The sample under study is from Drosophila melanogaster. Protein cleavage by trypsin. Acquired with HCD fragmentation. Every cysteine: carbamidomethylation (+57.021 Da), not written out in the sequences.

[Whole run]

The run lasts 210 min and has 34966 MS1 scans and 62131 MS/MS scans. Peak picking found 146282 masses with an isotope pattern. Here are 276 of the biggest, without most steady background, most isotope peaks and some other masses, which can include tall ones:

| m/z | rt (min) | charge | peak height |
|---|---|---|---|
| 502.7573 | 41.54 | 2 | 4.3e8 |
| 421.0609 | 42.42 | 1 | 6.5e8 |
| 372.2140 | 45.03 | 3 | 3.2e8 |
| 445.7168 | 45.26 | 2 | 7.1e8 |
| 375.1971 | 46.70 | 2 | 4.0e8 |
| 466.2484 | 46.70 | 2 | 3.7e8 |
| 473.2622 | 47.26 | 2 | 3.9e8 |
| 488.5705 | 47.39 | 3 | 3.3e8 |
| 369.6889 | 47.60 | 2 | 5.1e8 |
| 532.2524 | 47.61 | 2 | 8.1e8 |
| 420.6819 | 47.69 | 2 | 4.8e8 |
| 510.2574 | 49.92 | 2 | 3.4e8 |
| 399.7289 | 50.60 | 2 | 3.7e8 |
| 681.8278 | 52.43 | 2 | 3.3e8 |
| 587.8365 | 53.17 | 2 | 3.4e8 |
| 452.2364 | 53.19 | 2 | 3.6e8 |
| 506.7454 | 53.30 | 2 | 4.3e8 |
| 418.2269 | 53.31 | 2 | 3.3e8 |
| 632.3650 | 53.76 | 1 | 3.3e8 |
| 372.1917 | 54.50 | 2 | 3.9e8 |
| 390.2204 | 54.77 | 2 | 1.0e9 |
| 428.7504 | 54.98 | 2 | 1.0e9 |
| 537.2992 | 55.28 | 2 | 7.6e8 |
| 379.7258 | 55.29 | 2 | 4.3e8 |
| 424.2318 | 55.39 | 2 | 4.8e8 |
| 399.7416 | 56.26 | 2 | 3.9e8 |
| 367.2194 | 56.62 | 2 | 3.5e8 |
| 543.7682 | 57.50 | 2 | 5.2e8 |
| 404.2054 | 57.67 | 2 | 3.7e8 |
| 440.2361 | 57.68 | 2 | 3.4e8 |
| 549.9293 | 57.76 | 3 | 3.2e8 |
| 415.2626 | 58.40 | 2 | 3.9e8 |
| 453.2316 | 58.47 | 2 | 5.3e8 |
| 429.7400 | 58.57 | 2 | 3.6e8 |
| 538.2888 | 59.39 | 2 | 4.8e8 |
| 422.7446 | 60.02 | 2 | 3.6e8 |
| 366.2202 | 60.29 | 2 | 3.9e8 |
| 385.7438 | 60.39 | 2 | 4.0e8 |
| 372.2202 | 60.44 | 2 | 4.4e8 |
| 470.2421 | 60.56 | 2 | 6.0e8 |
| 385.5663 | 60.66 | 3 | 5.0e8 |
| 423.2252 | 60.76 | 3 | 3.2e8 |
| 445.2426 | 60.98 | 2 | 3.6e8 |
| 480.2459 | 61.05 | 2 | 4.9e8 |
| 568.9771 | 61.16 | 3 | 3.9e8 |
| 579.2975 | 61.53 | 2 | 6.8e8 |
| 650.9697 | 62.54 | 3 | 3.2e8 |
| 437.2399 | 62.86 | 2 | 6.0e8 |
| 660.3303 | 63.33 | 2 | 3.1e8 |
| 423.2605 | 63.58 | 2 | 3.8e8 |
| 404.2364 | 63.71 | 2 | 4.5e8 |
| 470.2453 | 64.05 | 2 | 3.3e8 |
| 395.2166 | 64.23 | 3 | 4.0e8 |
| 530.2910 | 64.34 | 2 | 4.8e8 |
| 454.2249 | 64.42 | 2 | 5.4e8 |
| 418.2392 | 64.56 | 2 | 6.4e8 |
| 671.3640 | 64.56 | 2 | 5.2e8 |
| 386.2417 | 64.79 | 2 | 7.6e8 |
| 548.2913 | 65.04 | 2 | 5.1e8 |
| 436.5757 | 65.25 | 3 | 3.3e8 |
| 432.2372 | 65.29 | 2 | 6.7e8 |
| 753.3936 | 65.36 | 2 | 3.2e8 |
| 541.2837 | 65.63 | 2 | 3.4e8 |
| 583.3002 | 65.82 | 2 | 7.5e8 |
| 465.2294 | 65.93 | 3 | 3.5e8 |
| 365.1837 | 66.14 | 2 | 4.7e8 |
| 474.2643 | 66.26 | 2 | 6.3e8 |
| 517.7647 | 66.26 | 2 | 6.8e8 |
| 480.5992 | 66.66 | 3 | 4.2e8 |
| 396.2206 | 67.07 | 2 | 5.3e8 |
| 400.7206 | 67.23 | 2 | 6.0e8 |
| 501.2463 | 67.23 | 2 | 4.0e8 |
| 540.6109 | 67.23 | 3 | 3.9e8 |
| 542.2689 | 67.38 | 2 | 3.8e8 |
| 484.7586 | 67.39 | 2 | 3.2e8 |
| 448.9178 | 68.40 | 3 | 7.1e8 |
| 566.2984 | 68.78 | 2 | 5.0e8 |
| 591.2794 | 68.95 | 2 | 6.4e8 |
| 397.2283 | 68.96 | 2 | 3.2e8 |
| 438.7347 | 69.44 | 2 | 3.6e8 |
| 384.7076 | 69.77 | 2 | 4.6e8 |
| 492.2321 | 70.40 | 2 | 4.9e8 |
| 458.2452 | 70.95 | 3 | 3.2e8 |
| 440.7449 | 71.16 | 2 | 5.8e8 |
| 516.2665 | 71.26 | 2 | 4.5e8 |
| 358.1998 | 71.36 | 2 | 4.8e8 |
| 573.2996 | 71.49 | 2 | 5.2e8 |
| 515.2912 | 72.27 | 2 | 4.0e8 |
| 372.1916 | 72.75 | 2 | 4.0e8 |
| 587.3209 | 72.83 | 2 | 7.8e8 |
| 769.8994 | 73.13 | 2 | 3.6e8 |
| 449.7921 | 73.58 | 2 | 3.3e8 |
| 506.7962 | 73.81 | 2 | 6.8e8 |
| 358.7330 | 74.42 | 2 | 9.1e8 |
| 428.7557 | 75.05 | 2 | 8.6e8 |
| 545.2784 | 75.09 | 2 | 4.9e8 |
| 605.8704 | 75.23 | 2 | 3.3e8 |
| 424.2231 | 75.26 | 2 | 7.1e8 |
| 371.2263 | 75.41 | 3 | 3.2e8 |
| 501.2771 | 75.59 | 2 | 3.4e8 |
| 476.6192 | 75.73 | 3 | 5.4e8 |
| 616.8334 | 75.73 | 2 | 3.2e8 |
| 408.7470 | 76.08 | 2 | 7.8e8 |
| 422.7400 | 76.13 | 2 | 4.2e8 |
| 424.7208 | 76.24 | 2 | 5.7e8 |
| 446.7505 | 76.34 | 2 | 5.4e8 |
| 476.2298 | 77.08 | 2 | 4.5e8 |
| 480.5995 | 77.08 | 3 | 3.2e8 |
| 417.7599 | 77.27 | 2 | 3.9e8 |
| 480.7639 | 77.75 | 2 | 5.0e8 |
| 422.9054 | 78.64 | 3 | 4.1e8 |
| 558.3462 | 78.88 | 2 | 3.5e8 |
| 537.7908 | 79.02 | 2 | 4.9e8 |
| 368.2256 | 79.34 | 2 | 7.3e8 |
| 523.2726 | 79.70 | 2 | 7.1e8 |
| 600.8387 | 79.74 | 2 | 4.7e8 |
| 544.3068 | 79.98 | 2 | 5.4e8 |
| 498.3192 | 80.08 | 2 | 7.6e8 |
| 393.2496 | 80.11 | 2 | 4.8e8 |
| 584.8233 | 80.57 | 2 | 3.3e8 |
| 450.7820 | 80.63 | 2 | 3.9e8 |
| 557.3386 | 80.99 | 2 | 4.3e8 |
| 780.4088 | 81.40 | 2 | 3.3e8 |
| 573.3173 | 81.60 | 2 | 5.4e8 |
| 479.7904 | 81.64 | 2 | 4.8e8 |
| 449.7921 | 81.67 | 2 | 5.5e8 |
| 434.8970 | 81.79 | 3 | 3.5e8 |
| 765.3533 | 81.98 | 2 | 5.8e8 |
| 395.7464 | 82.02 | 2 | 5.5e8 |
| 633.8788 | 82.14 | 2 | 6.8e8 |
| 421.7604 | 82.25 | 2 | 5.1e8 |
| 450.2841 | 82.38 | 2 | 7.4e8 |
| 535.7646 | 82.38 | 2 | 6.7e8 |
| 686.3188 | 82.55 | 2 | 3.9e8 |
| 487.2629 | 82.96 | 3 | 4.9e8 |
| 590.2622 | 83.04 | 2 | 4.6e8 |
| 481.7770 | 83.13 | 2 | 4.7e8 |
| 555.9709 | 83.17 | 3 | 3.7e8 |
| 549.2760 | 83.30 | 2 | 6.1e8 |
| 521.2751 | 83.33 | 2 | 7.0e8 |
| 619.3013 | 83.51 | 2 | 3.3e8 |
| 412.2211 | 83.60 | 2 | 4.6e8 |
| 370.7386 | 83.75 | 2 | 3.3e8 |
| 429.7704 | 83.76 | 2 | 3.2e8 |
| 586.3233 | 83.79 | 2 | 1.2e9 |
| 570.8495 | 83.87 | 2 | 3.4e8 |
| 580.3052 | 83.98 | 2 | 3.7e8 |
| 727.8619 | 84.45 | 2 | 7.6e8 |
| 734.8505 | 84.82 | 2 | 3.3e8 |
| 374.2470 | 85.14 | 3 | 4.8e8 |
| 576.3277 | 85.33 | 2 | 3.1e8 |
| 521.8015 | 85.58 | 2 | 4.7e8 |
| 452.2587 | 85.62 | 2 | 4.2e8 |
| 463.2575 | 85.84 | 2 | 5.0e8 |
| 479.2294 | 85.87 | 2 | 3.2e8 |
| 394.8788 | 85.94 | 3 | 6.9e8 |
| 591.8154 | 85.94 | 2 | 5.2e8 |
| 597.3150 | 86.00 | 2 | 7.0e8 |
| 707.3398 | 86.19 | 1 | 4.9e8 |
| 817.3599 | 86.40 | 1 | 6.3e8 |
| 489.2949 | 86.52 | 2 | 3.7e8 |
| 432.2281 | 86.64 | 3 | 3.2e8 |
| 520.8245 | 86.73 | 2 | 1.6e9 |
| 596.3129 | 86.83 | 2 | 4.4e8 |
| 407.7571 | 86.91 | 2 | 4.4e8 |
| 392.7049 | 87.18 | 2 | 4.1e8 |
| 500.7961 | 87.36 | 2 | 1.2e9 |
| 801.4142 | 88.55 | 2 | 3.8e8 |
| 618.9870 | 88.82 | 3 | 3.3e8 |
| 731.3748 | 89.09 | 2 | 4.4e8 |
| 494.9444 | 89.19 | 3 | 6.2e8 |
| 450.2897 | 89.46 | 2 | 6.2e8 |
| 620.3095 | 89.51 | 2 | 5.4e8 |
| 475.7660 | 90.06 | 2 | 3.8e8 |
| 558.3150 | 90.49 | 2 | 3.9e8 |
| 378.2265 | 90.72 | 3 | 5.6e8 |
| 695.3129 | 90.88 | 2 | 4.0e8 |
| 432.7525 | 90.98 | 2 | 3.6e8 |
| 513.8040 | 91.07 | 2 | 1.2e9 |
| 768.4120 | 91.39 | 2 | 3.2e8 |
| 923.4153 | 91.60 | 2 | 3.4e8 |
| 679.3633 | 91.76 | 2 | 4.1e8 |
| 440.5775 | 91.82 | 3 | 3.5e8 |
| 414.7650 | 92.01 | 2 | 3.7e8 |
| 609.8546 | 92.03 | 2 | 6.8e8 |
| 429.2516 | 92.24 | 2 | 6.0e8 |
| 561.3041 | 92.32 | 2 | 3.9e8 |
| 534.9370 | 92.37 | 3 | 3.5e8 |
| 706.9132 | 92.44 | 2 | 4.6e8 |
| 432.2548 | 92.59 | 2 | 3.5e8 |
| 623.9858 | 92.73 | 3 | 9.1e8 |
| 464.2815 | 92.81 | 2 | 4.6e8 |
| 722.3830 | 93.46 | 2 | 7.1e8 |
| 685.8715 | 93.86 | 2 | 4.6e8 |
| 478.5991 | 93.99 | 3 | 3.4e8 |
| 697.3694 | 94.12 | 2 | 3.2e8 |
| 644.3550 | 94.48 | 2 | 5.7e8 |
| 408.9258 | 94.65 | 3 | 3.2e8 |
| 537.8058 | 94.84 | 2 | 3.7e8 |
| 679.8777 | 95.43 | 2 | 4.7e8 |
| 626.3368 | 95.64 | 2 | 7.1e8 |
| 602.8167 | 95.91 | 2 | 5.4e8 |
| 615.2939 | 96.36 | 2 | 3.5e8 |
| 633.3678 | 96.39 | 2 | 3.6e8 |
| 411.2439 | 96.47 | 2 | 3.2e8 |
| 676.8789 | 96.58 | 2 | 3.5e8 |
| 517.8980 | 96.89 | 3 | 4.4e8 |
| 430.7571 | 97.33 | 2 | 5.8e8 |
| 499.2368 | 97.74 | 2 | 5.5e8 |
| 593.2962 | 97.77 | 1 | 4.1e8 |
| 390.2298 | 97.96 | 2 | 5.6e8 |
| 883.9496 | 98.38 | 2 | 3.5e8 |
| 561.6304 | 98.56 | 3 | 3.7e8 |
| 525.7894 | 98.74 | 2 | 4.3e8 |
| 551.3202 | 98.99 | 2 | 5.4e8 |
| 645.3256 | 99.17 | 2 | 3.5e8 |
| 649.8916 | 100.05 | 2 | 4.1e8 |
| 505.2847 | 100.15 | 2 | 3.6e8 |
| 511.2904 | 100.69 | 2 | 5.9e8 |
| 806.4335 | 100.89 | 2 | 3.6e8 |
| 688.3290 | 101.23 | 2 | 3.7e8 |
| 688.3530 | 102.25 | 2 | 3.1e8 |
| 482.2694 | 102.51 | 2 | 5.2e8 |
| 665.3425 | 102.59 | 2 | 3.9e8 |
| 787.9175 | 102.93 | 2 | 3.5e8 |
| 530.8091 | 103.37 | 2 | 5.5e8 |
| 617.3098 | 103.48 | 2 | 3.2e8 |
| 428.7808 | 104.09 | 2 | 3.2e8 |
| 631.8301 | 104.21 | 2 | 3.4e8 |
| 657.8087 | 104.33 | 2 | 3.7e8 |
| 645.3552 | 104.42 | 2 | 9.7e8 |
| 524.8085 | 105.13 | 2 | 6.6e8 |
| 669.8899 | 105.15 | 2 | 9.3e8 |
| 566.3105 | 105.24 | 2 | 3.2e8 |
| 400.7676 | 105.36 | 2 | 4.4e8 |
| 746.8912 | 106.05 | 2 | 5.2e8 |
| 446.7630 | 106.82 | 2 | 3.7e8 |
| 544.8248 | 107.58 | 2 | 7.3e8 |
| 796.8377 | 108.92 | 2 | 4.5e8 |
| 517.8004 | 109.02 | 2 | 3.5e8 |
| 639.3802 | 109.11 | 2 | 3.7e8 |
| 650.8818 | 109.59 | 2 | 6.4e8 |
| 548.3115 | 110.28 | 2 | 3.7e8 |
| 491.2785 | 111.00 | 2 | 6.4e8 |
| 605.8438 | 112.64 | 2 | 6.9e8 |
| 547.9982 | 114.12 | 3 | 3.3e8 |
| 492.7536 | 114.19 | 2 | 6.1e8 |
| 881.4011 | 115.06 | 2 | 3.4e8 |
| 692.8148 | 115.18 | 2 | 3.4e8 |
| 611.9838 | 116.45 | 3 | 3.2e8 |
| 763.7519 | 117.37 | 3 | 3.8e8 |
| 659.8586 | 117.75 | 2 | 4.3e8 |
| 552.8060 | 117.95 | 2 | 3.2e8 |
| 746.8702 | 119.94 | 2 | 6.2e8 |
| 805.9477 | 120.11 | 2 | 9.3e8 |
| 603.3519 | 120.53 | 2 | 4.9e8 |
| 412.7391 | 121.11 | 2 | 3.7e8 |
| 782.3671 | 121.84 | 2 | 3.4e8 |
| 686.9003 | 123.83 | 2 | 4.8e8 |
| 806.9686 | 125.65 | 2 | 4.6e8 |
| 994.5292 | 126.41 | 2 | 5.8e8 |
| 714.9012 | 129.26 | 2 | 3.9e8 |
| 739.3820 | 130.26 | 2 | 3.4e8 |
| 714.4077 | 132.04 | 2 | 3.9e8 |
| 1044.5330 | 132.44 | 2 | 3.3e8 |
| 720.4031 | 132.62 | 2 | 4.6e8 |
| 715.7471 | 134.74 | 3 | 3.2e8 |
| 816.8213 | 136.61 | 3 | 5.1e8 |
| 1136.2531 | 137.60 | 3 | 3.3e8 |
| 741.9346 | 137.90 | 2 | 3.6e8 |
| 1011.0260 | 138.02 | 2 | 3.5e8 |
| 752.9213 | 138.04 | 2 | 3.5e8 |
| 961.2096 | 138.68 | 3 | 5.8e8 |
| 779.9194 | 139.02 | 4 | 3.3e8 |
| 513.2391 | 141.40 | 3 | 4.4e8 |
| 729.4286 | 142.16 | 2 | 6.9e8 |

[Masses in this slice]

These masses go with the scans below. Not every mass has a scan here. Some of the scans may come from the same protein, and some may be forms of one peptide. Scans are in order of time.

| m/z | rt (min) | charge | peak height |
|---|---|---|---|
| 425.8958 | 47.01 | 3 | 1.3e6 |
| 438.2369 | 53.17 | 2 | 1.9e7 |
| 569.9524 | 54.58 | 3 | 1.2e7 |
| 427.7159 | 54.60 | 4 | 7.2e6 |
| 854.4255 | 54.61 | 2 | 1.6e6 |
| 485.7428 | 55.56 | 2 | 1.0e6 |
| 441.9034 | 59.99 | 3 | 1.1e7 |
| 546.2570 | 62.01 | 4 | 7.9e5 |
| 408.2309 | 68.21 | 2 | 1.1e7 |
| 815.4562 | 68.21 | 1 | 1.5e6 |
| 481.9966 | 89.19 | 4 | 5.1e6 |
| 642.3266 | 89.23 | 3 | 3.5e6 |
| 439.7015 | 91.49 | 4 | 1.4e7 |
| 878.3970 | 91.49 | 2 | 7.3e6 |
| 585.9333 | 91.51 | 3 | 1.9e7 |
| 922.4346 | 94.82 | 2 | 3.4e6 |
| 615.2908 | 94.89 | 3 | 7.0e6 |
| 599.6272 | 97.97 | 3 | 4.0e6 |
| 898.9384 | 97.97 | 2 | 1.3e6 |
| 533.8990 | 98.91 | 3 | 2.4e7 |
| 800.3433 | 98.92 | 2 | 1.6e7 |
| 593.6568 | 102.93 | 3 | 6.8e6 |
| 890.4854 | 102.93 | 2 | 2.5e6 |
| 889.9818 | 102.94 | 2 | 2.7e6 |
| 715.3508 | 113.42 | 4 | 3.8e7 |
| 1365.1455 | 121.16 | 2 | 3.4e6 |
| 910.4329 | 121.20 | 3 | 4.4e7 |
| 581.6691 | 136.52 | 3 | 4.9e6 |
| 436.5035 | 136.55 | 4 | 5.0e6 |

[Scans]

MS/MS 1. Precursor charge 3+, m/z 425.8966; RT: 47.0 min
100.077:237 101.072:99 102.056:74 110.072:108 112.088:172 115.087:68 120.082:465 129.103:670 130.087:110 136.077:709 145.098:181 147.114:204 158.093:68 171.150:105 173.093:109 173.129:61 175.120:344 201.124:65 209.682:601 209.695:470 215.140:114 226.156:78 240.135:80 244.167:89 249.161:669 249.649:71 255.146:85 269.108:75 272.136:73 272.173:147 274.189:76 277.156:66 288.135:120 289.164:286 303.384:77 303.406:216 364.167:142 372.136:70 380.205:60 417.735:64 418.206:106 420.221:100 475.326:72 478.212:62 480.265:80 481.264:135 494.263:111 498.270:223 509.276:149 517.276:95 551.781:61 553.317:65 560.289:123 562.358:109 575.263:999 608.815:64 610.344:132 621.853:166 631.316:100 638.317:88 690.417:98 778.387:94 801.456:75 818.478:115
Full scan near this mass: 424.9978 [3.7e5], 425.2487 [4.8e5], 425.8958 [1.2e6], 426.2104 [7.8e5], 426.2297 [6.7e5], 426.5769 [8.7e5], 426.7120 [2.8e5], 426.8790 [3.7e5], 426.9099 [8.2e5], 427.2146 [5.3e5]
Top candidate: RANRFNVENR
P(correct): 99%
Labelled peaks: 102.06 (imm E); 112.09 (imm R-NH3); 120.08 (imm F); 158.09 (y1-NH3); 175.12 (y1); 249.65 (b4²⁺); 272.14 (y2-NH3); 289.16 (y2); 380.21 (b6²⁺); 418.21 (y3); 420.22 (p-NH3³⁺); 481.26 (b4-NH3); 494.26 (b8²⁺); 517.28 (y4); 551.78 (y9-NH3²⁺); 560.29 (y9²⁺); 631.32 (y5); 778.39 (y6)

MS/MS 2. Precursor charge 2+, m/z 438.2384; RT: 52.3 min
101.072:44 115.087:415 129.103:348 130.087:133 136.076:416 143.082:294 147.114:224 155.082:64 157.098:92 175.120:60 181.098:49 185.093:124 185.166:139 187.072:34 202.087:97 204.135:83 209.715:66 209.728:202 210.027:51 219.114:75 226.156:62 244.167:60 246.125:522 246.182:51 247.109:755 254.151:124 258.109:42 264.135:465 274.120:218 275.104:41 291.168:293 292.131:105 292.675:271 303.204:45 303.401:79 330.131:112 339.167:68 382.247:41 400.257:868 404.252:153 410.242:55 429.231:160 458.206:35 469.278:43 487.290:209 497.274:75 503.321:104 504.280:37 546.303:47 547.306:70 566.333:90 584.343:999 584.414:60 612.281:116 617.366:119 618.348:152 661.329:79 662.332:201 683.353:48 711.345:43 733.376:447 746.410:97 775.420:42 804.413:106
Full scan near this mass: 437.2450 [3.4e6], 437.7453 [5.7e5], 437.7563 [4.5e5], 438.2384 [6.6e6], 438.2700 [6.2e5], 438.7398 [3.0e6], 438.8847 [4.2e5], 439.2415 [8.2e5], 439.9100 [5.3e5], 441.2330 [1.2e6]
Top candidate: QYPSPGVK
P(correct): 99%
Labelled peaks: 101.07 (a1); 129.10 (y1-H2O); 130.09 (y1-NH3); 136.08 (imm Y); 147.11 (y1); 155.08 (int PG); 157.10 (int GV); 185.09 (int PS); 246.18 (y2); 254.15 (int PGV); 264.14 (a2); 274.12 (b2-H2O); 275.10 (b2-NH3); 292.13 (b2); 292.68 (y6²⁺); 303.20 (y3); 339.17 (int PSPG); 382.25 (y4-H2O); 400.26 (y4); 429.23 (p-H2O²⁺); 458.21 (b4-H2O); 469.28 (y5-H2O); 487.29 (y5); 566.33 (y6-H2O); 584.34 (y6); 612.28 (b6-H2O); 711.35 (b7-H2O)
Likely co-fragmented peptide: AADDVISGK, charge 2, m/z 438.23; its peaks: 143.08 (b2); 204.14 (y2); 258.11 (b3); 291.17 (y3); 404.25 (y4); 503.32 (y5); 618.35 (y6); 733.38 (y7); 804.41 (y8)

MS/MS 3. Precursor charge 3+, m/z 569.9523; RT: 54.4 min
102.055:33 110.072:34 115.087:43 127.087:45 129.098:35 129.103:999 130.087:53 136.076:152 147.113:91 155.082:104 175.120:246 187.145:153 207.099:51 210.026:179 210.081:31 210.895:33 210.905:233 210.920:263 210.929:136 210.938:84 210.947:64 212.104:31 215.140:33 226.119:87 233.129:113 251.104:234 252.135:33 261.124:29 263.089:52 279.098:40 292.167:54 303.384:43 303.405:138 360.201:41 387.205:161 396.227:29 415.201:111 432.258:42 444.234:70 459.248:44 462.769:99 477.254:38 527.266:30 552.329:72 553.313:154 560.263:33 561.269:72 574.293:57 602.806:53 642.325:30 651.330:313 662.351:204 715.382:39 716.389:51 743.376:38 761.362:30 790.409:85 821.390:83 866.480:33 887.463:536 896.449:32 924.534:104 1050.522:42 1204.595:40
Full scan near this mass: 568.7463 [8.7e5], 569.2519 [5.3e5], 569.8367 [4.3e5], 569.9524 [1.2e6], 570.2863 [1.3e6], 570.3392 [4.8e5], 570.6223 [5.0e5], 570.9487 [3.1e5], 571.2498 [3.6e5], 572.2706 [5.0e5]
Top candidate: DYKPGPYPQTEKER
P(correct): 99%
Labelled peaks: 102.06 (imm E); 136.08 (imm Y); 175.12 (y1); 251.10 (a2); 252.14 (int PGP); 279.10 (b2); 415.20 (int PGPY); 432.26 (y3); 444.23 (y7²⁺); 477.25 (y12³⁺); 561.27 (b5); 574.29 (y9²⁺); 602.81 (y10²⁺); 642.33 (y11-H2O²⁺); 651.33 (y11²⁺); 662.35 (y5); 715.38 (y12²⁺); 790.41 (y6); 821.39 (b7); 887.46 (y7); 1050.52 (y8); 1204.60 (y10)

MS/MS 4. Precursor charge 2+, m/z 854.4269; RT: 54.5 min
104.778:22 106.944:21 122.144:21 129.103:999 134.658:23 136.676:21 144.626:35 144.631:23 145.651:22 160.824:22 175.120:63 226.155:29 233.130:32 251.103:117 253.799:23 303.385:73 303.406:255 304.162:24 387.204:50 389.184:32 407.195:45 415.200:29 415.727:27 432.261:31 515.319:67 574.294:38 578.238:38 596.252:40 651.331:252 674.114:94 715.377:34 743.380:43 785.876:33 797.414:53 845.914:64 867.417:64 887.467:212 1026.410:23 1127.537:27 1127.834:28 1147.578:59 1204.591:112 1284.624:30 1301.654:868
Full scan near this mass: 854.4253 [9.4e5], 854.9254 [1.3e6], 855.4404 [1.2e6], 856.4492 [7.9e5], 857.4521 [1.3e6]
The same neutral mass as scan 3, at another charge and at about the same time. Shared peaks include scan 3's y1, y3, y7, y9²⁺, y10, y11²⁺ and y12²⁺.
Top candidate: DYKPGPYPQTEKER
P(correct): 99%
Labelled peaks: 175.12 (y1); 226.16 (int KP); 251.10 (a2); 304.16 (y2); 389.18 (b3-H2O); 407.20 (b3); 415.20 (int PGPY); 432.26 (y3); 574.29 (y9²⁺); 651.33 (y11²⁺); 715.38 (y12²⁺); 845.91 (p-NH3²⁺); 887.47 (y7); 1147.58 (y9); 1204.59 (y10); 1284.62 (y11-NH3); 1301.65 (y11)

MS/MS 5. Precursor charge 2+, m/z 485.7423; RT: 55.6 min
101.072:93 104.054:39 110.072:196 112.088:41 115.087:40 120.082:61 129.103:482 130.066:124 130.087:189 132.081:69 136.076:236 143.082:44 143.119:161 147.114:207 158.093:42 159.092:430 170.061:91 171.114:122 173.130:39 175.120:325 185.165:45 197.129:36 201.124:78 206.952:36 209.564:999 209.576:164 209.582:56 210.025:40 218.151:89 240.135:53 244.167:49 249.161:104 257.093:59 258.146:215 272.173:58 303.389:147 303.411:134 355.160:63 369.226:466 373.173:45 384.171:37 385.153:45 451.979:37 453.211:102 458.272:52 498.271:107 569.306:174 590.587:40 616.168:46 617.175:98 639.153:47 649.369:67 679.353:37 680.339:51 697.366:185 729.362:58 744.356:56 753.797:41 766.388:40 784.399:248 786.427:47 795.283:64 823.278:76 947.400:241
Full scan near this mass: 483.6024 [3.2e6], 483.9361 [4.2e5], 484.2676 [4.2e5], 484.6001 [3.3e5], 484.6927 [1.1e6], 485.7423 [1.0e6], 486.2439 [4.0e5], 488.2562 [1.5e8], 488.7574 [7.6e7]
Top candidate: WSQAEPPR
P(correct): 99%
Labelled peaks: 101.07 (imm Q); 112.09 (imm R-NH3); 158.09 (y1-NH3); 159.09 (imm W); 175.12 (y1); 272.17 (y2); 369.23 (y3); 384.17 (b3-H2O); 385.15 (b3-NH3); 498.27 (y4); 569.31 (y5); 679.35 (y6-H2O); 680.34 (y6-NH3); 697.37 (y6); 766.39 (y7-H2O); 784.40 (y7)

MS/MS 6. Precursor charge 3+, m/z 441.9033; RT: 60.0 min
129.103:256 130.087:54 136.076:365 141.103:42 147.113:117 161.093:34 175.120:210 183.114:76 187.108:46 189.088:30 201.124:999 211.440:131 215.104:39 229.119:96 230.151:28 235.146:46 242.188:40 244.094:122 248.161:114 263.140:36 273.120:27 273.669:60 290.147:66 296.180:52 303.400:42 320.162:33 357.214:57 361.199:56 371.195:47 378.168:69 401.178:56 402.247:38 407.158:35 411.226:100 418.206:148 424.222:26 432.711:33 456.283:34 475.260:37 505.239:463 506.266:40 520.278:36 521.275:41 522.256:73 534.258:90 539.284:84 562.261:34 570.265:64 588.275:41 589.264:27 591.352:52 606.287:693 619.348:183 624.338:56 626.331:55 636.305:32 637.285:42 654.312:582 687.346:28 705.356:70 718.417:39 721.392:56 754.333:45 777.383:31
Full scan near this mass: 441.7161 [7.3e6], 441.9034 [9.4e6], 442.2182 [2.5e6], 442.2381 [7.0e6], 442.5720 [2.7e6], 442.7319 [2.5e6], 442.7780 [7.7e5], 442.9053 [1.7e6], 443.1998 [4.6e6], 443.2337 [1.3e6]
Top candidate: LKDVYVTSQDR
P(correct): 99%
Labelled peaks: 136.08 (imm Y); 175.12 (y1); 242.19 (b2); 273.12 (y2-NH3); 290.15 (y2); 357.21 (b3); 378.17 (int DVY); 401.18 (y3-NH3); 418.21 (y3); 456.28 (b4); 505.24 (y4); 506.27 (int KDVY); 588.28 (y5-H2O); 589.26 (y5-NH3); 591.35 (a5); 606.29 (y5); 619.35 (b5); 687.35 (y6-H2O); 705.36 (y6); 718.42 (b6)

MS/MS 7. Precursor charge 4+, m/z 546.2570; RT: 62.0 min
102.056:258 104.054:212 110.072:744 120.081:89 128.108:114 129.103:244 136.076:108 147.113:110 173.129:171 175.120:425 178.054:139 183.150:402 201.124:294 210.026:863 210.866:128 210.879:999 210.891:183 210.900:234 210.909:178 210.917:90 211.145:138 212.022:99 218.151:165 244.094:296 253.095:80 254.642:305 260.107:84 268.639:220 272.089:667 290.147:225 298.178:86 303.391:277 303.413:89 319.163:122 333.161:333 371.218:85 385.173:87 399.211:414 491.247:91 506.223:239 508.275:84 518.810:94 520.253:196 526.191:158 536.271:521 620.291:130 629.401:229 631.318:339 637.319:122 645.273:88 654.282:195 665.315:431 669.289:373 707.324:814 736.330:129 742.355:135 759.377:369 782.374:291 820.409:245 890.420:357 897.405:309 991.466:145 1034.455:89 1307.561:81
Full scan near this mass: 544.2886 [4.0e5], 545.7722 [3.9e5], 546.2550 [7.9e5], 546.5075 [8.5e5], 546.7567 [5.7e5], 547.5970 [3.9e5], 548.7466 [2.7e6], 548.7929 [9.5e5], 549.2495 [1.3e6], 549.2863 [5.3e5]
Top candidate: RNQHEPISADHDLYSEDR
P(correct): 99%
Labelled peaks: 102.06 (imm E); 110.07 (imm H); 136.08 (imm Y); 175.12 (y1); 268.64 (b4²⁺); 290.15 (y2); 298.18 (int PIS); 333.16 (b5²⁺); 371.22 (a3); 399.21 (b3); 506.22 (y4); 508.28 (a4); 536.27 (b4); 637.32 (a5); 645.27 (y11-H2O²⁺); 654.28 (y11²⁺); 665.32 (b5); 669.29 (y5); 782.37 (y6); 897.41 (y7); 1034.46 (y8); 1307.56 (y11)
Likely co-fragmented peptide: VTMQNLNDR, charge 2, m/z 545.77; its peaks: 201.12 (b2); 631.32 (y5); 759.38 (y6); 890.42 (y7); 991.47 (y8)

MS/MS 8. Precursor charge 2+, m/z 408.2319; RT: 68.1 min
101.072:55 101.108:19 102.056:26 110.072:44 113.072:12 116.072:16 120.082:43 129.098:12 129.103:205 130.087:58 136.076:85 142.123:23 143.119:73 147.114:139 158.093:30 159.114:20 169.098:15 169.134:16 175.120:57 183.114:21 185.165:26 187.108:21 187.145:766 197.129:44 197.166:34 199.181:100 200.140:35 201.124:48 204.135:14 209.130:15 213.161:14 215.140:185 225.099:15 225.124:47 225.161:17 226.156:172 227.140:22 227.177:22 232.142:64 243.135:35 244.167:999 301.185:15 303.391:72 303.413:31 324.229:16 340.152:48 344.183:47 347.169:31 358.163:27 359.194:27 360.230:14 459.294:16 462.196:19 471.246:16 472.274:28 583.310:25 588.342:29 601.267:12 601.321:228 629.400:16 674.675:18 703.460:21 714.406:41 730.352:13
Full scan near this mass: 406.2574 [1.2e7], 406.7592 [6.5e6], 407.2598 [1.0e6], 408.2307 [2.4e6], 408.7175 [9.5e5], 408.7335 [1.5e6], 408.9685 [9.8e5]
Top candidate: TLELDPK
P(correct): 99%
Labelled peaks: 101.11 (imm K); 102.06 (imm E); 129.10 (y1-H2O); 130.09 (y1-NH3); 147.11 (y1); 187.15 (a2); 197.13 (b2-H2O); 215.14 (b2); 225.12 (int LE-H2O); 226.16 (y2-H2O); 227.14 (y2-NH3); 243.14 (int LE); 244.17 (y2); 340.15 (int ELD-H2O); 344.18 (b3); 358.16 (int ELD); 359.19 (y3); 471.25 (int LELD); 472.27 (y4); 583.31 (y5-H2O); 601.32 (y5); 714.41 (y6)

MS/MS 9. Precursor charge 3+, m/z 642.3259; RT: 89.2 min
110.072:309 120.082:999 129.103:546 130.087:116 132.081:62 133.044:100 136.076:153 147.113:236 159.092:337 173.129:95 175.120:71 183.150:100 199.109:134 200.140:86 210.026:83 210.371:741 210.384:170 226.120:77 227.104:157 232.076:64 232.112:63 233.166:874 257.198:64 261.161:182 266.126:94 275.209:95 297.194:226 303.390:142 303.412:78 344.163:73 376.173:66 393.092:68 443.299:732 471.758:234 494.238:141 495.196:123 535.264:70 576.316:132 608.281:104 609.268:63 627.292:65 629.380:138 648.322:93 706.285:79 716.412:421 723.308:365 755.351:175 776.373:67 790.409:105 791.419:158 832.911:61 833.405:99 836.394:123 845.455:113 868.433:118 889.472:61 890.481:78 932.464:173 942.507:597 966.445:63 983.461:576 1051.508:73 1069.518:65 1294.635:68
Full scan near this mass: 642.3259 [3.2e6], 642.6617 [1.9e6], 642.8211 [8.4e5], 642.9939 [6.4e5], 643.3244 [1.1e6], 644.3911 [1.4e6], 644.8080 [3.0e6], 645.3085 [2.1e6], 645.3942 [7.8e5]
Top candidate: FINDHQLDPESWPAKK
P(correct): 99%
Labelled peaks: 110.07 (imm H); 120.08 (imm F); 129.10 (y1-H2O); 130.09 (y1-NH3); 147.11 (y1); 159.09 (imm W); 199.11 (int PE-CO); 200.14 (int AK); 227.10 (int PE); 233.17 (a2); 257.20 (y2-H2O); 261.16 (b2); 266.13 (int HQ); 275.21 (y2); 297.19 (int PAK); 443.30 (y4); 471.76 (y8²⁺); 494.24 (int DHQL); 495.20 (int NDHQ); 627.29 (b5); 629.38 (y5); 716.41 (y6); 755.35 (b6); 832.91 (y14²⁺); 833.41 (y14²⁺ 13C); 845.46 (y7); 868.43 (b7); 942.51 (y8); 966.45 (b8-NH3); 983.46 (b8)

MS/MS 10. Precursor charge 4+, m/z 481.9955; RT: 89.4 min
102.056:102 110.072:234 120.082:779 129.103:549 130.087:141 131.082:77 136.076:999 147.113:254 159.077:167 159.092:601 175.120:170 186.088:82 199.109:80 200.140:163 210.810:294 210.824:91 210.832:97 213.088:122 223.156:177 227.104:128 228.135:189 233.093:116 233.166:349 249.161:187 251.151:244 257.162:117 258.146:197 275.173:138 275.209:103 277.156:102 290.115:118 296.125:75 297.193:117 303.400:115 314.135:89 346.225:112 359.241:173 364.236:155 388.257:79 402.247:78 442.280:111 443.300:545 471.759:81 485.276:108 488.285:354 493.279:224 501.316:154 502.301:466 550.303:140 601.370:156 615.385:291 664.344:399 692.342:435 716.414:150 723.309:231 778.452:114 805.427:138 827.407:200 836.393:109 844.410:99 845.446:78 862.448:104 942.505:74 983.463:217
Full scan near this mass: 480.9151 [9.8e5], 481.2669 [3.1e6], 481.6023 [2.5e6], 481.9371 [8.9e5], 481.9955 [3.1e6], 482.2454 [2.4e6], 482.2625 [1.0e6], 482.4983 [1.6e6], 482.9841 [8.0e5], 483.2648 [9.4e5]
The same neutral mass as scan 9, at another charge and at about the same time. Recurring here: scan 9's b8, y1, y2, y4, y6, y7, y8 and y8²⁺.
Top candidate: FINDHQLDPESWPAKK
P(correct): 90%
Labelled peaks: 102.06 (imm E); 110.07 (imm H); 120.08 (imm F); 129.10 (y1-H2O); 130.09 (y1-NH3); 147.11 (y1); 159.09 (imm W); 233.17 (a2); 275.21 (y2); 296.13 (int PES-H2O); 297.19 (int PAK); 314.14 (int PES); 443.30 (y4); 471.76 (y8²⁺); 716.41 (y6); 845.45 (y7); 942.51 (y8); 983.46 (b8)
Likely co-fragmented peptide: HILEGNYLNIQK, charge 3, m/z 481.27; its peaks: 251.15 (b2); 275.17 (y2); 364.24 (b3); 388.26 (y3); 493.28 (b4); 502.30 (y4); 550.30 (b5); 615.39 (y5); 664.34 (b6); 778.45 (y6); 827.41 (b7)

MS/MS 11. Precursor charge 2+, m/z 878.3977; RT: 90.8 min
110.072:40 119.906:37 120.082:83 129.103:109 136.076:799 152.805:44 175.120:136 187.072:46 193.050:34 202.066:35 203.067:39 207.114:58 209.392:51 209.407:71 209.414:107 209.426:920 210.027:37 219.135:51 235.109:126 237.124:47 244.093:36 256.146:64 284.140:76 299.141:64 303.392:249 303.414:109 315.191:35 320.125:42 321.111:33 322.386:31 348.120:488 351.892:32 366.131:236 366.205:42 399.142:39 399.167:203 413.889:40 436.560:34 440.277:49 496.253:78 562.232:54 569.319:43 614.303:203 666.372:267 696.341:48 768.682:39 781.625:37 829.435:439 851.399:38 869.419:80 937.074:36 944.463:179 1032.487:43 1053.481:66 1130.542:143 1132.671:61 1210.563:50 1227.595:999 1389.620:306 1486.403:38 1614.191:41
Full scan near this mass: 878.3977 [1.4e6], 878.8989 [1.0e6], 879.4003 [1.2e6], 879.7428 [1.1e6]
Top candidate: DSYYPWDYPEHKR
P(correct): 99%
Labelled peaks: 110.07 (imm H); 136.08 (imm Y); 175.12 (y1); 203.07 (b2); 256.15 (int PW-CO); 284.14 (int PW); 348.12 (b3-H2O); 366.13 (b3); 399.17 (int PWD); 440.28 (y3); 562.23 (int YPWD); 569.32 (y4); 614.30 (y9²⁺); 666.37 (y5); 829.44 (y6); 944.46 (y7); 1130.54 (y8); 1210.56 (y9-NH3); 1227.60 (y9)

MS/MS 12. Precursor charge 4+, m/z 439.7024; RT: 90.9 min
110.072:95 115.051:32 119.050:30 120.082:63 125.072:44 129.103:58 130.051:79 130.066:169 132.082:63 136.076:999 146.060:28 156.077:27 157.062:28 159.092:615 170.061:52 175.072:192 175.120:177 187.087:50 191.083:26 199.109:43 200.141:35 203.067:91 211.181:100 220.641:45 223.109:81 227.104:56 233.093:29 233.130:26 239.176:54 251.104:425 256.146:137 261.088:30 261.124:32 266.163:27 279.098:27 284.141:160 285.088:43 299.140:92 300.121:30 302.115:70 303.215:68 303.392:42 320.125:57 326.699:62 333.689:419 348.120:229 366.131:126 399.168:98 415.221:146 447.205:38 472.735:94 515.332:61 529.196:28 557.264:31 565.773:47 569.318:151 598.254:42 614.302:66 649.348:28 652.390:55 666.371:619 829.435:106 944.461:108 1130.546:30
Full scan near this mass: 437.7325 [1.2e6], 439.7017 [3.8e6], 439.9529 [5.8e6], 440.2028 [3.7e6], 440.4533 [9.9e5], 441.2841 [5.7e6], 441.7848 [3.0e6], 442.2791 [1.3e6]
Same neutral mass as scan 11, in a different charge state and at about the same time. The peaks in common include scan 11's b3, y1, y4, y5, y6, y7, y8 and y9²⁺.
Top candidate: DSYYPWDYPEHKR
P(correct): 99%
Labelled peaks: 110.07 (imm H); 136.08 (imm Y); 159.09 (imm W); 175.07 (a2); 175.12 (y1); 199.11 (int PE-CO); 203.07 (b2); 220.64 (y3²⁺); 223.11 (int SY-CO); 227.10 (int PE); 233.09 (int SY-H2O); 233.13 (int YP-CO); 251.10 (int SY); 256.15 (int PW-CO); 261.12 (int YP); 266.16 (int HK); 279.10 (int DY); 284.14 (int PW); 302.12 (int WD); 303.22 (y2); 333.69 (y5²⁺); 348.12 (b3-H2O); 366.13 (b3); 399.17 (int PWD); 415.22 (y6²⁺); 447.21 (int YPW); 472.74 (y7²⁺); 529.20 (b4); 557.26 (y8-NH3²⁺); 565.77 (y8²⁺); 569.32 (y4); 614.30 (y9²⁺); 649.35 (y5-NH3); 666.37 (y5); 829.44 (y6); 944.46 (y7); 1130.55 (y8)

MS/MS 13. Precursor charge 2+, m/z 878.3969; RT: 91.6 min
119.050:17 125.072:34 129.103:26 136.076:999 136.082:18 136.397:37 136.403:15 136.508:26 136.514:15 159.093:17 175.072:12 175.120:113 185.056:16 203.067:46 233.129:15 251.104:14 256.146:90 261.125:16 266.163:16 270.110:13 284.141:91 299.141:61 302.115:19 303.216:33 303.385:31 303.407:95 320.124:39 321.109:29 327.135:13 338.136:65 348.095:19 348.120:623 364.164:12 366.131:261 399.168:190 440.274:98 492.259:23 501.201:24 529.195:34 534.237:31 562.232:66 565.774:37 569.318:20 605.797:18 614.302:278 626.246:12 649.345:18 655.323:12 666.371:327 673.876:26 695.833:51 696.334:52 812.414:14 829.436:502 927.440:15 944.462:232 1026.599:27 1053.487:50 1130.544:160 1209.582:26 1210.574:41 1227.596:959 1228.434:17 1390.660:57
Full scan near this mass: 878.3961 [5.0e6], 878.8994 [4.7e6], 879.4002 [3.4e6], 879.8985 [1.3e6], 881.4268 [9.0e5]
The same neutral mass as scan 12, at another charge. Recurring here: that scan's y2, y4, y5, y6, y7, y8, y8²⁺ and y9²⁺.
Top candidate: DSYYPWDYPEHKR
P(correct): 99%
Labelled peaks: 136.08 (imm Y); 159.09 (imm W); 175.07 (a2); 175.12 (y1); 185.06 (b2-H2O); 203.07 (b2); 233.13 (int YP-CO); 251.10 (int SY); 256.15 (int PW-CO); 261.13 (int YP); 266.16 (int HK); 284.14 (int PW); 299.14 (int YY-CO); 302.12 (int WD); 303.22 (y2); 327.14 (int YY); 338.14 (a3); 348.12 (b3-H2O); 364.16 (int PEH); 366.13 (b3); 399.17 (int PWD); 440.27 (y3); 492.26 (int PEHK); 501.20 (a4); 529.20 (b4); 562.23 (int YPWD); 565.77 (y8²⁺); 569.32 (y4); 614.30 (y9²⁺); 626.25 (b5); 649.35 (y5-NH3); 666.37 (y5); 695.83 (y10²⁺); 696.33 (y10²⁺ 13C); 812.41 (y6-NH3); 829.44 (y6); 927.44 (y7-NH3); 944.46 (y7); 1130.54 (y8); 1209.58 (y9-H2O); 1210.57 (y9-NH3); 1227.60 (y9); 1390.66 (y10)

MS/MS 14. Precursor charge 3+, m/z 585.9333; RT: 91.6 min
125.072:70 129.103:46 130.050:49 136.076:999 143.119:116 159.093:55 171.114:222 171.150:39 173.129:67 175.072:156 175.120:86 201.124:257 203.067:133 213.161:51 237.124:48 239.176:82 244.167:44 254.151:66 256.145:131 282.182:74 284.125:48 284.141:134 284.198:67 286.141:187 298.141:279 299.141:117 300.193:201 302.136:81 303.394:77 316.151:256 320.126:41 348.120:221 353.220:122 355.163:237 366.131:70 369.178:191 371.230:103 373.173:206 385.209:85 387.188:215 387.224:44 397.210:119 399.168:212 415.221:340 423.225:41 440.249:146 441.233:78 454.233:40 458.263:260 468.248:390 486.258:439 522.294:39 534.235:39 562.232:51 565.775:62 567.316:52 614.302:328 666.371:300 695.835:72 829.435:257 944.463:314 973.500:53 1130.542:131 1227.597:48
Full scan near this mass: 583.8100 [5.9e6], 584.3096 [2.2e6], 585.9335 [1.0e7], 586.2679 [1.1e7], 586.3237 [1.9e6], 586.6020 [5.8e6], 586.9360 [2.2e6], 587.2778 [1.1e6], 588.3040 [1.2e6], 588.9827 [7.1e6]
Same neutral mass as scan 13, at another charge and at about the same time. Shared peaks include scan 13's y5, y6, y7, y8, y8²⁺, y9, y9²⁺ and y10²⁺.
Top candidate: DSYYPWDYPEHKR
P(correct): 99%
Labelled peaks: 136.08 (imm Y); 159.09 (imm W); 175.07 (a2); 175.12 (y1); 203.07 (b2); 348.12 (b3-H2O); 366.13 (b3); 399.17 (int PWD); 415.22 (y6²⁺); 562.23 (int YPWD); 565.78 (y8²⁺); 614.30 (y9²⁺); 666.37 (y5); 695.84 (y10²⁺); 829.44 (y6); 944.46 (y7); 1130.54 (y8); 1227.60 (y9)

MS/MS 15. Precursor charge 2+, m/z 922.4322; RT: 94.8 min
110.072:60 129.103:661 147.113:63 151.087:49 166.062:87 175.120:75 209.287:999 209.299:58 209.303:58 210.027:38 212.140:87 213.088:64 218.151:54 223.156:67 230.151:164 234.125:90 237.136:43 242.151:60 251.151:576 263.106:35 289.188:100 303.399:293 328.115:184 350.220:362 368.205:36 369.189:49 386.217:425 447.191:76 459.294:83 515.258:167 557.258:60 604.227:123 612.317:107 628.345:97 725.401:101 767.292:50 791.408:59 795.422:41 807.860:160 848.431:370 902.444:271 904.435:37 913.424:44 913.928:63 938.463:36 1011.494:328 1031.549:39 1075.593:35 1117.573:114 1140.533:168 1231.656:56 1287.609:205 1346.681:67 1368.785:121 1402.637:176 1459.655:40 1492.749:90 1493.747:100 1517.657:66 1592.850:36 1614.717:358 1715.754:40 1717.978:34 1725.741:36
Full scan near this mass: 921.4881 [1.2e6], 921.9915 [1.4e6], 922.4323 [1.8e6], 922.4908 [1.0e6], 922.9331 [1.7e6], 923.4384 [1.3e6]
Top candidate: KTPDDFEYGYLEPNR
P(correct): 99%
Labelled peaks: 175.12 (y1); 212.14 (b2-H2O); 230.15 (b2); 328.12 (int PDD); 368.21 (y3-H2O); 369.19 (y3-NH3); 386.22 (y3); 515.26 (y4); 557.26 (b5); 604.23 (int PDDFE); 628.35 (y5); 767.29 (int PDDFEY); 791.41 (y6); 807.86 (y13²⁺); 848.43 (y7); 913.42 (p-H2O²⁺); 913.93 (p-NH3²⁺); 1011.49 (y8); 1140.53 (y9); 1287.61 (y10); 1402.64 (y11); 1517.66 (y12); 1614.72 (y13); 1715.75 (y14)
Likely co-fragmented peptide: LHVFDISKPACDGLAAK, charge 2, m/z 921.49; its peaks: 147.11 (y1); 218.15 (y2); 251.15 (b2); 289.19 (y3); 350.22 (b3); 459.29 (y5); 612.32 (b5); 725.40 (b6); 902.44 (y9); 1117.57 (y11); 1492.75 (y14)

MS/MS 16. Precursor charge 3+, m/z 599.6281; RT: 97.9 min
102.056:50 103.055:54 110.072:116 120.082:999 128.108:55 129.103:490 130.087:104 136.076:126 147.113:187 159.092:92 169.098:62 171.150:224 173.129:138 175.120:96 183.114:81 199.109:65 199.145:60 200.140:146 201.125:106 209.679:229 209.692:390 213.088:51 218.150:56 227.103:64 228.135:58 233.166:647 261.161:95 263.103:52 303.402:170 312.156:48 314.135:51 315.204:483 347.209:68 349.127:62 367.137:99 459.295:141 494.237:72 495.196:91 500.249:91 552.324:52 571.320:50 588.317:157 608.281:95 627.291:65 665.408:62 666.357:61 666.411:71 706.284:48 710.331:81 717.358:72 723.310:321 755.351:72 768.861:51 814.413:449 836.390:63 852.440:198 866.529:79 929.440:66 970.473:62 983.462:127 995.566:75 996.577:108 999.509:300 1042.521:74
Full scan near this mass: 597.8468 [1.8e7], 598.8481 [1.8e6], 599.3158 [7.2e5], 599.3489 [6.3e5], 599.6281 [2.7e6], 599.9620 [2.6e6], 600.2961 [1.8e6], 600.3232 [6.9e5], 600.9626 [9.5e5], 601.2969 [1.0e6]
Relative to scan 10, this peptide measures about 128.09 Da lighter. Recurring here: that scan's b8 and y1. Moved by the same mass: that scan's y4 to 315.20 (y3 here), y6 to 588.32 (y5 here), y7 to 717.36 (y6 here), y8 to 814.41 (y7 here).
Top candidate: FINDHQLDPESWPAK
P(correct): 99%
Labelled peaks: 102.06 (imm E); 110.07 (imm H); 120.08 (imm F); 129.10 (y1-H2O); 130.09 (y1-NH3); 147.11 (y1); 159.09 (imm W); 169.10 (int PA); 199.11 (int PE-CO); 200.14 (y2-H2O); 201.13 (y2-NH3); 213.09 (int DP); 218.15 (y2); 227.10 (int PE); 228.14 (int IN); 233.17 (a2); 261.16 (b2); 314.14 (int PES); 315.20 (y3); 347.21 (a3); 367.14 (int NDH); 494.24 (int DHQL); 495.20 (int NDHQ); 588.32 (y5); 627.29 (b5); 717.36 (y6); 755.35 (b6); 768.86 (y13²⁺); 814.41 (y7); 929.44 (y8); 983.46 (b8); 1042.52 (y9)

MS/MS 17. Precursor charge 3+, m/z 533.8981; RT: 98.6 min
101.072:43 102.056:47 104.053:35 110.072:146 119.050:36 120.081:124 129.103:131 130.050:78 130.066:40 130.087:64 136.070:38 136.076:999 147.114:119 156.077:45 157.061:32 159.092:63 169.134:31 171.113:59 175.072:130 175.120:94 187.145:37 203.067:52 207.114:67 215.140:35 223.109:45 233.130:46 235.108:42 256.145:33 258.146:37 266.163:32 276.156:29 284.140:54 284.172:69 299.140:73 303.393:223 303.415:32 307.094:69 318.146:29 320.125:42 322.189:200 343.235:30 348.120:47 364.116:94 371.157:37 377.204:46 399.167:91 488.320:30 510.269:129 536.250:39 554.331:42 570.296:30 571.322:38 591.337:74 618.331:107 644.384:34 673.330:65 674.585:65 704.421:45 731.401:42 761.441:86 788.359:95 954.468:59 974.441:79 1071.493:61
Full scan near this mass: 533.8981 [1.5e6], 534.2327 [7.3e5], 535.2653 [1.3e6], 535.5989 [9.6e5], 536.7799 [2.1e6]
Relative to scan 14, this peptide measures about 156.11 Da lighter. Shared peaks include scan 14's b2. Shifted by that mass: that scan's y5 to 510.27 (y4 here), y6 to 673.33 (y5 here), y7 to 788.36 (y6 here), y8 to 974.44 (y7 here), y9 to 1071.49 (y8 here).
Top candidate: DSYYPWDYPEHK
P(correct): 99%
Labelled peaks: 102.06 (imm E); 110.07 (imm H); 129.10 (y1-H2O); 130.09 (y1-NH3); 136.08 (imm Y); 147.11 (y1); 159.09 (imm W); 175.07 (a2); 203.07 (b2); 207.11 (y3²⁺); 256.15 (int PW-CO); 266.16 (y2-H2O); 284.14 (int PW); 284.17 (y2); 348.12 (b3-H2O); 399.17 (int PWD); 510.27 (y4); 536.25 (y8²⁺); 673.33 (y5); 788.36 (y6); 974.44 (y7); 1071.49 (y8)

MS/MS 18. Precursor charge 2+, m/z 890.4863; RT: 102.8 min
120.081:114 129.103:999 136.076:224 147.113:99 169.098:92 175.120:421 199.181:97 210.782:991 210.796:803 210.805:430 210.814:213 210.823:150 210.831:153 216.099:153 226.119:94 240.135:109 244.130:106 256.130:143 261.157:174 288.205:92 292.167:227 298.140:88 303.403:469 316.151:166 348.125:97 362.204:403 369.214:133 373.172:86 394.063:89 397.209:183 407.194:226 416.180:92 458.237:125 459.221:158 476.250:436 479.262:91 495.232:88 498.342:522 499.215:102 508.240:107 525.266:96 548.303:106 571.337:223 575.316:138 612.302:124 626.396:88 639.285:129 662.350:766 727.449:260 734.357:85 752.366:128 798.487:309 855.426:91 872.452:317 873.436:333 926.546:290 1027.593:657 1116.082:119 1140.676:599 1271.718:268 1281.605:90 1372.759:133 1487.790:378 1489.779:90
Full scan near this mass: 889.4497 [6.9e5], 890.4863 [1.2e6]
Top candidate: YKDTMLTQATQPLLR at M+1
P(correct): 99%
Labelled peaks: 136.08 (imm Y); 175.12 (y1); 288.21 (y2); 292.17 (b2); 348.13 (int DTM); 407.19 (b3); 498.34 (y4); 508.24 (b4); 626.40 (y5); 639.29 (b5); 727.45 (y6); 734.36 (b6-H2O); 752.37 (b6); 798.49 (y7); 926.55 (y8); 1027.59 (y9); 1140.68 (y10); 1271.72 (y11); 1372.76 (y12); 1487.79 (y13)

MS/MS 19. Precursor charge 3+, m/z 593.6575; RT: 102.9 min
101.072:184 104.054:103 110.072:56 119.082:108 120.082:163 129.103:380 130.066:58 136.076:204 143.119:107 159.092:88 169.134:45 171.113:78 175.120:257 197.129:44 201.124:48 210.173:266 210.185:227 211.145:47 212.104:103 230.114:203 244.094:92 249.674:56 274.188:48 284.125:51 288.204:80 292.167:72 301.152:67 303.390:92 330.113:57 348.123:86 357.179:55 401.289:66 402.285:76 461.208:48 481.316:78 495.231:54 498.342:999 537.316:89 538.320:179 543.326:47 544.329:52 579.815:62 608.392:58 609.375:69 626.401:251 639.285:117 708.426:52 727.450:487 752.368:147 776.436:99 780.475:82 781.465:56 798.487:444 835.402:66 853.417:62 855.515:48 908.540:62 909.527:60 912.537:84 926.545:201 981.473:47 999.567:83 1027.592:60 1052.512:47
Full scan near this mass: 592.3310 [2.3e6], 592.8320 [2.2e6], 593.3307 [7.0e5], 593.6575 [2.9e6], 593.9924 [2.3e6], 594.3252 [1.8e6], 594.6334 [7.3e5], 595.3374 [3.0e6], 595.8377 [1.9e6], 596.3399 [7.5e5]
Top candidate: YKDTMLTQATQPLLR
P(correct): 98%
Labelled peaks: 101.07 (imm Q); 104.05 (imm M); 136.08 (imm Y); 175.12 (y1); 211.15 (int PL); 212.10 (int TQ-H2O); 230.11 (int TQ); 249.67 (y4²⁺); 288.20 (y2); 292.17 (b2); 301.15 (int TQA); 330.11 (int DTM-H2O); 348.12 (int DTM); 401.29 (y3); 461.21 (int DTML); 481.32 (y4-NH3); 498.34 (y4); 609.38 (y5-NH3); 626.40 (y5); 639.29 (b5); 727.45 (y6); 752.37 (b6); 780.48 (y7-H2O); 781.47 (y7-NH3); 798.49 (y7); 835.40 (b7-H2O); 853.42 (b7); 908.54 (y8-H2O); 909.53 (y8-NH3); 926.55 (y8); 981.47 (b8); 1027.59 (y9); 1052.51 (b9)

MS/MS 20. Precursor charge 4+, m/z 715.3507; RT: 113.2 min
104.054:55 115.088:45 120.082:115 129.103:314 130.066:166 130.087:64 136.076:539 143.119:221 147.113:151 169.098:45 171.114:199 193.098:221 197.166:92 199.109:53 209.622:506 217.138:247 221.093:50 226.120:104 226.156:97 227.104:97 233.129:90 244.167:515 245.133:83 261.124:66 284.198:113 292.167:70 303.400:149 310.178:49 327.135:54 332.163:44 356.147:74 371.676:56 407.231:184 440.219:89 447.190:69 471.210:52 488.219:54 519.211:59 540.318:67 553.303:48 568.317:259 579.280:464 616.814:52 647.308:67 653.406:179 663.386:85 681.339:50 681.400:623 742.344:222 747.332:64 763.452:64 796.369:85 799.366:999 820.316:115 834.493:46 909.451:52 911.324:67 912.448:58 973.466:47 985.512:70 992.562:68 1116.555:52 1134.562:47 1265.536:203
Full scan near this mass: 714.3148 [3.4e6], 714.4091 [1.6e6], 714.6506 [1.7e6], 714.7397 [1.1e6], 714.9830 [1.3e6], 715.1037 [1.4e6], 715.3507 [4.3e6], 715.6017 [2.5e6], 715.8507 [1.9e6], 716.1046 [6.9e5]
Top candidate: KYYLLPEEYKPYADDGLGYGDYPK at M+1
P(correct): 90%
Labelled peaks: 129.10 (y1-H2O); 130.09 (y1-NH3); 136.08 (imm Y); 143.12 (int GL-CO); 147.11 (y1); 171.11 (int GL); 193.10 (int GY-CO); 199.11 (int PE-CO); 221.09 (int GY); 226.16 (y2-H2O); 227.10 (int PE); 233.13 (int PY-CO); 244.17 (y2); 261.12 (int PY); 292.17 (b2); 327.14 (int YY); 332.16 (int PYA); 356.15 (int PEE); 371.68 (y6²⁺); 407.23 (y3); 440.22 (int YYL); 447.19 (int PYAD); 519.21 (int PEEY); 540.32 (a4); 553.30 (int YYLL); 568.32 (b4); 579.28 (y5); 647.31 (int PEEYK); 653.41 (a5); 663.39 (b5-H2O); 681.40 (b5); 742.34 (y6); 799.37 (y7); 912.45 (y8); 973.47 (b16²⁺)

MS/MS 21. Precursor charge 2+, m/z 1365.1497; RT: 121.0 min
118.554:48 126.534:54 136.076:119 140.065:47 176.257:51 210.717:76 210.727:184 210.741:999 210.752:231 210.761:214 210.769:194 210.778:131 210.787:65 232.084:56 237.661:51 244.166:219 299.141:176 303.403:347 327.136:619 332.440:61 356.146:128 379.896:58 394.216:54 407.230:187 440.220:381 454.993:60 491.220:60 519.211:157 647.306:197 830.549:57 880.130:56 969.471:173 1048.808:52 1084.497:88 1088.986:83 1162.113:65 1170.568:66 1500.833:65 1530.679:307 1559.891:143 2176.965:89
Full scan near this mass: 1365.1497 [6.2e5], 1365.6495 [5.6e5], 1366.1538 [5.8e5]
Top candidate: YYLLPEEYKPYADDGLGYGDYPK
P(correct): 90%
Labelled peaks: 136.08 (imm Y); 244.17 (y2); 299.14 (a2); 327.14 (b2); 356.15 (int PEE); 407.23 (y3); 440.22 (b3); 519.21 (int PEEY); 647.31 (int PEEYK); 969.47 (y9); 1084.50 (y10); 1088.99 (y19²⁺); 1530.68 (y14); 2176.97 (y19)

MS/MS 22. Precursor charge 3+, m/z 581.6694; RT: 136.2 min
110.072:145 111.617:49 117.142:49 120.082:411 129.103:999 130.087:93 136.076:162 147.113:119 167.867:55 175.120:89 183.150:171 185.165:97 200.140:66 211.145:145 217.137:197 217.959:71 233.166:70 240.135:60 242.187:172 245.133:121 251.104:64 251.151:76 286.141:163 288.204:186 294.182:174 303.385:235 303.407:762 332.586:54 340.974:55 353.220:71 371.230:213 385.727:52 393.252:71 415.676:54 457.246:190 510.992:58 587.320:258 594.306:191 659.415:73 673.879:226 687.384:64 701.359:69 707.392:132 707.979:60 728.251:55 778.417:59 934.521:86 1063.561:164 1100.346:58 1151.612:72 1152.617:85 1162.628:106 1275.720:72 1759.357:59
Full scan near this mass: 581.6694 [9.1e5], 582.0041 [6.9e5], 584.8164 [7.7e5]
Top candidate: LKEPLVENILHYFK
P(correct): 99%
Labelled peaks: 110.07 (imm H); 120.08 (imm F); 129.10 (y1-H2O); 130.09 (y1-NH3); 136.08 (imm Y); 147.11 (y1); 242.19 (b2); 294.18 (y2); 353.22 (b3-H2O); 371.23 (b3); 457.25 (y3); 594.31 (y4); 707.39 (y5); 934.52 (y7); 1063.56 (y8); 1162.63 (y9); 1275.72 (y10)

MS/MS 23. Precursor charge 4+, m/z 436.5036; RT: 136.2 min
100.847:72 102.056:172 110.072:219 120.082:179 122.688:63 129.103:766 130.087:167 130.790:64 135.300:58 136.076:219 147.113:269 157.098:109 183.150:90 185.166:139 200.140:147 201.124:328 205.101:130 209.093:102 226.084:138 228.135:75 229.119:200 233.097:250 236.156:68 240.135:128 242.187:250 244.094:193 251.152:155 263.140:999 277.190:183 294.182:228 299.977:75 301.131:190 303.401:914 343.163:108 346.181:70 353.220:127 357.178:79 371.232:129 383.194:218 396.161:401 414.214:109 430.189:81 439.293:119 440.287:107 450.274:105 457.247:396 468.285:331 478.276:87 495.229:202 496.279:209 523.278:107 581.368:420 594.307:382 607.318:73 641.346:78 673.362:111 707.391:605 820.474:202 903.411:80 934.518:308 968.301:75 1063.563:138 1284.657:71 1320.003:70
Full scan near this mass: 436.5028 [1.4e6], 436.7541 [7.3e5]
The same neutral mass as scan 22, at another charge and at about the same time. The peaks in common include that scan's b3, y1, y2, y3, y4, y5, y7 and y8.
Top candidate: LKEPLVENILHYFK
P(correct): 99%
Labelled peaks: 102.06 (imm E); 110.07 (imm H); 120.08 (imm F); 129.10 (y1-H2O); 130.09 (y1-NH3); 136.08 (imm Y); 147.11 (y1); 242.19 (b2); 294.18 (y2); 343.16 (int VEN); 353.22 (b3-H2O); 357.18 (int ENI); 371.23 (b3); 414.21 (int LHY); 440.29 (a4); 450.27 (b4-H2O); 457.25 (y3); 468.29 (b4); 478.28 (int NILH); 523.28 (y8-H2O²⁺); 581.37 (b5); 594.31 (y4); 707.39 (y5); 820.47 (y6); 934.52 (y7); 1063.56 (y8)

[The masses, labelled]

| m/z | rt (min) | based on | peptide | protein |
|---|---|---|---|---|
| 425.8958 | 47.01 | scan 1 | RANRFNVENR | NdufAF4 |
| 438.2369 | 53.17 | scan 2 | QYPSPGVK | RE31024p (C7LAB3) |
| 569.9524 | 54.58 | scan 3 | DYKPGPYPQTEKER | RE31024p (C7LAB3) |
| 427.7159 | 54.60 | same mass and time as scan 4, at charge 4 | DYKPGPYPQTEKER | RE31024p (C7LAB3) |
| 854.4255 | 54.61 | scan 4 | DYKPGPYPQTEKER | RE31024p (C7LAB3) |
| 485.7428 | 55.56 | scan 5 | WSQAEPPR | RE31024p (C7LAB3) |
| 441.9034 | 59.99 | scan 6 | LKDVYVTSQDR | NdufAF4 |
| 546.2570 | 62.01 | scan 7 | RNQHEPISADHDLYSEDR | RE31024p (C7LAB3) |
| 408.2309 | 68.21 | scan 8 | TLELDPK | NdufAF4 |
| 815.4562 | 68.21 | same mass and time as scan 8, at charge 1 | TLELDPK | NdufAF4 |
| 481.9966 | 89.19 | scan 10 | FINDHQLDPESWPAKK | NdufAF4 |
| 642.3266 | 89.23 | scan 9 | FINDHQLDPESWPAKK | NdufAF4 |
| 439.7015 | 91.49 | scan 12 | DSYYPWDYPEHKR | RE31024p (C7LAB3) |
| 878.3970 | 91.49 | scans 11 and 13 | DSYYPWDYPEHKR | RE31024p (C7LAB3) |
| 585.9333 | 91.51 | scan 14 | DSYYPWDYPEHKR | RE31024p (C7LAB3) |
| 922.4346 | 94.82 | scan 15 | KTPDDFEYGYLEPNR | NdufAF4 |
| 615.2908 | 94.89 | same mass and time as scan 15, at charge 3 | KTPDDFEYGYLEPNR | NdufAF4 |
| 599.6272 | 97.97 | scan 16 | FINDHQLDPESWPAK | NdufAF4 |
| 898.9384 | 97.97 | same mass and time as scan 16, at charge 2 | FINDHQLDPESWPAK | NdufAF4 |
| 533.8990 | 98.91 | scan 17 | DSYYPWDYPEHK | RE31024p (C7LAB3) |
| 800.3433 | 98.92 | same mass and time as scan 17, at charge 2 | DSYYPWDYPEHK | RE31024p (C7LAB3) |
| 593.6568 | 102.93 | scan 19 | YKDTMLTQATQPLLR | NdufAF4 |
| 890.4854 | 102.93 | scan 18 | YKDTMLTQATQPLLR at M+1 | NdufAF4 |
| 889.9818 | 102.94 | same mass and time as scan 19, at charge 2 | YKDTMLTQATQPLLR | NdufAF4 |
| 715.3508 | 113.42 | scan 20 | KYYLLPEEYKPYADDGLGYGDYPK at M+1 | RE31024p (C7LAB3) |
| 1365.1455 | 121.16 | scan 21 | YYLLPEEYKPYADDGLGYGDYPK | RE31024p (C7LAB3) |
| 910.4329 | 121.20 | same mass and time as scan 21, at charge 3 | YYLLPEEYKPYADDGLGYGDYPK | RE31024p (C7LAB3) |
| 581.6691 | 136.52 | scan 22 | LKEPLVENILHYFK | NdufAF4 |
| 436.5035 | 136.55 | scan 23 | LKEPLVENILHYFK | NdufAF4 |

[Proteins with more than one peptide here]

- Scans 1, 6, 8, 9, 10, 15, 16, 18, 19, 22 and 23: 8 peptides of NADH dehydrogenase [ubiquinone] 1 alpha subcomplex assembly factor 4 (NdufAF4, Q9VH39). These scans cover residues 11-20, 46-52, 68-78, 106-120, 134-149, 156-169 and 180-194 of its 203 residues.
- Scans 2, 3, 4, 5, 7, 11, 12, 13, 14, 17, 20 and 21: 8 peptides of RE31024p (CG3192-RB, C7LAB3). These scans cover residues 54-67, 73-96, 107-144 and 181-188 of its 194 residues.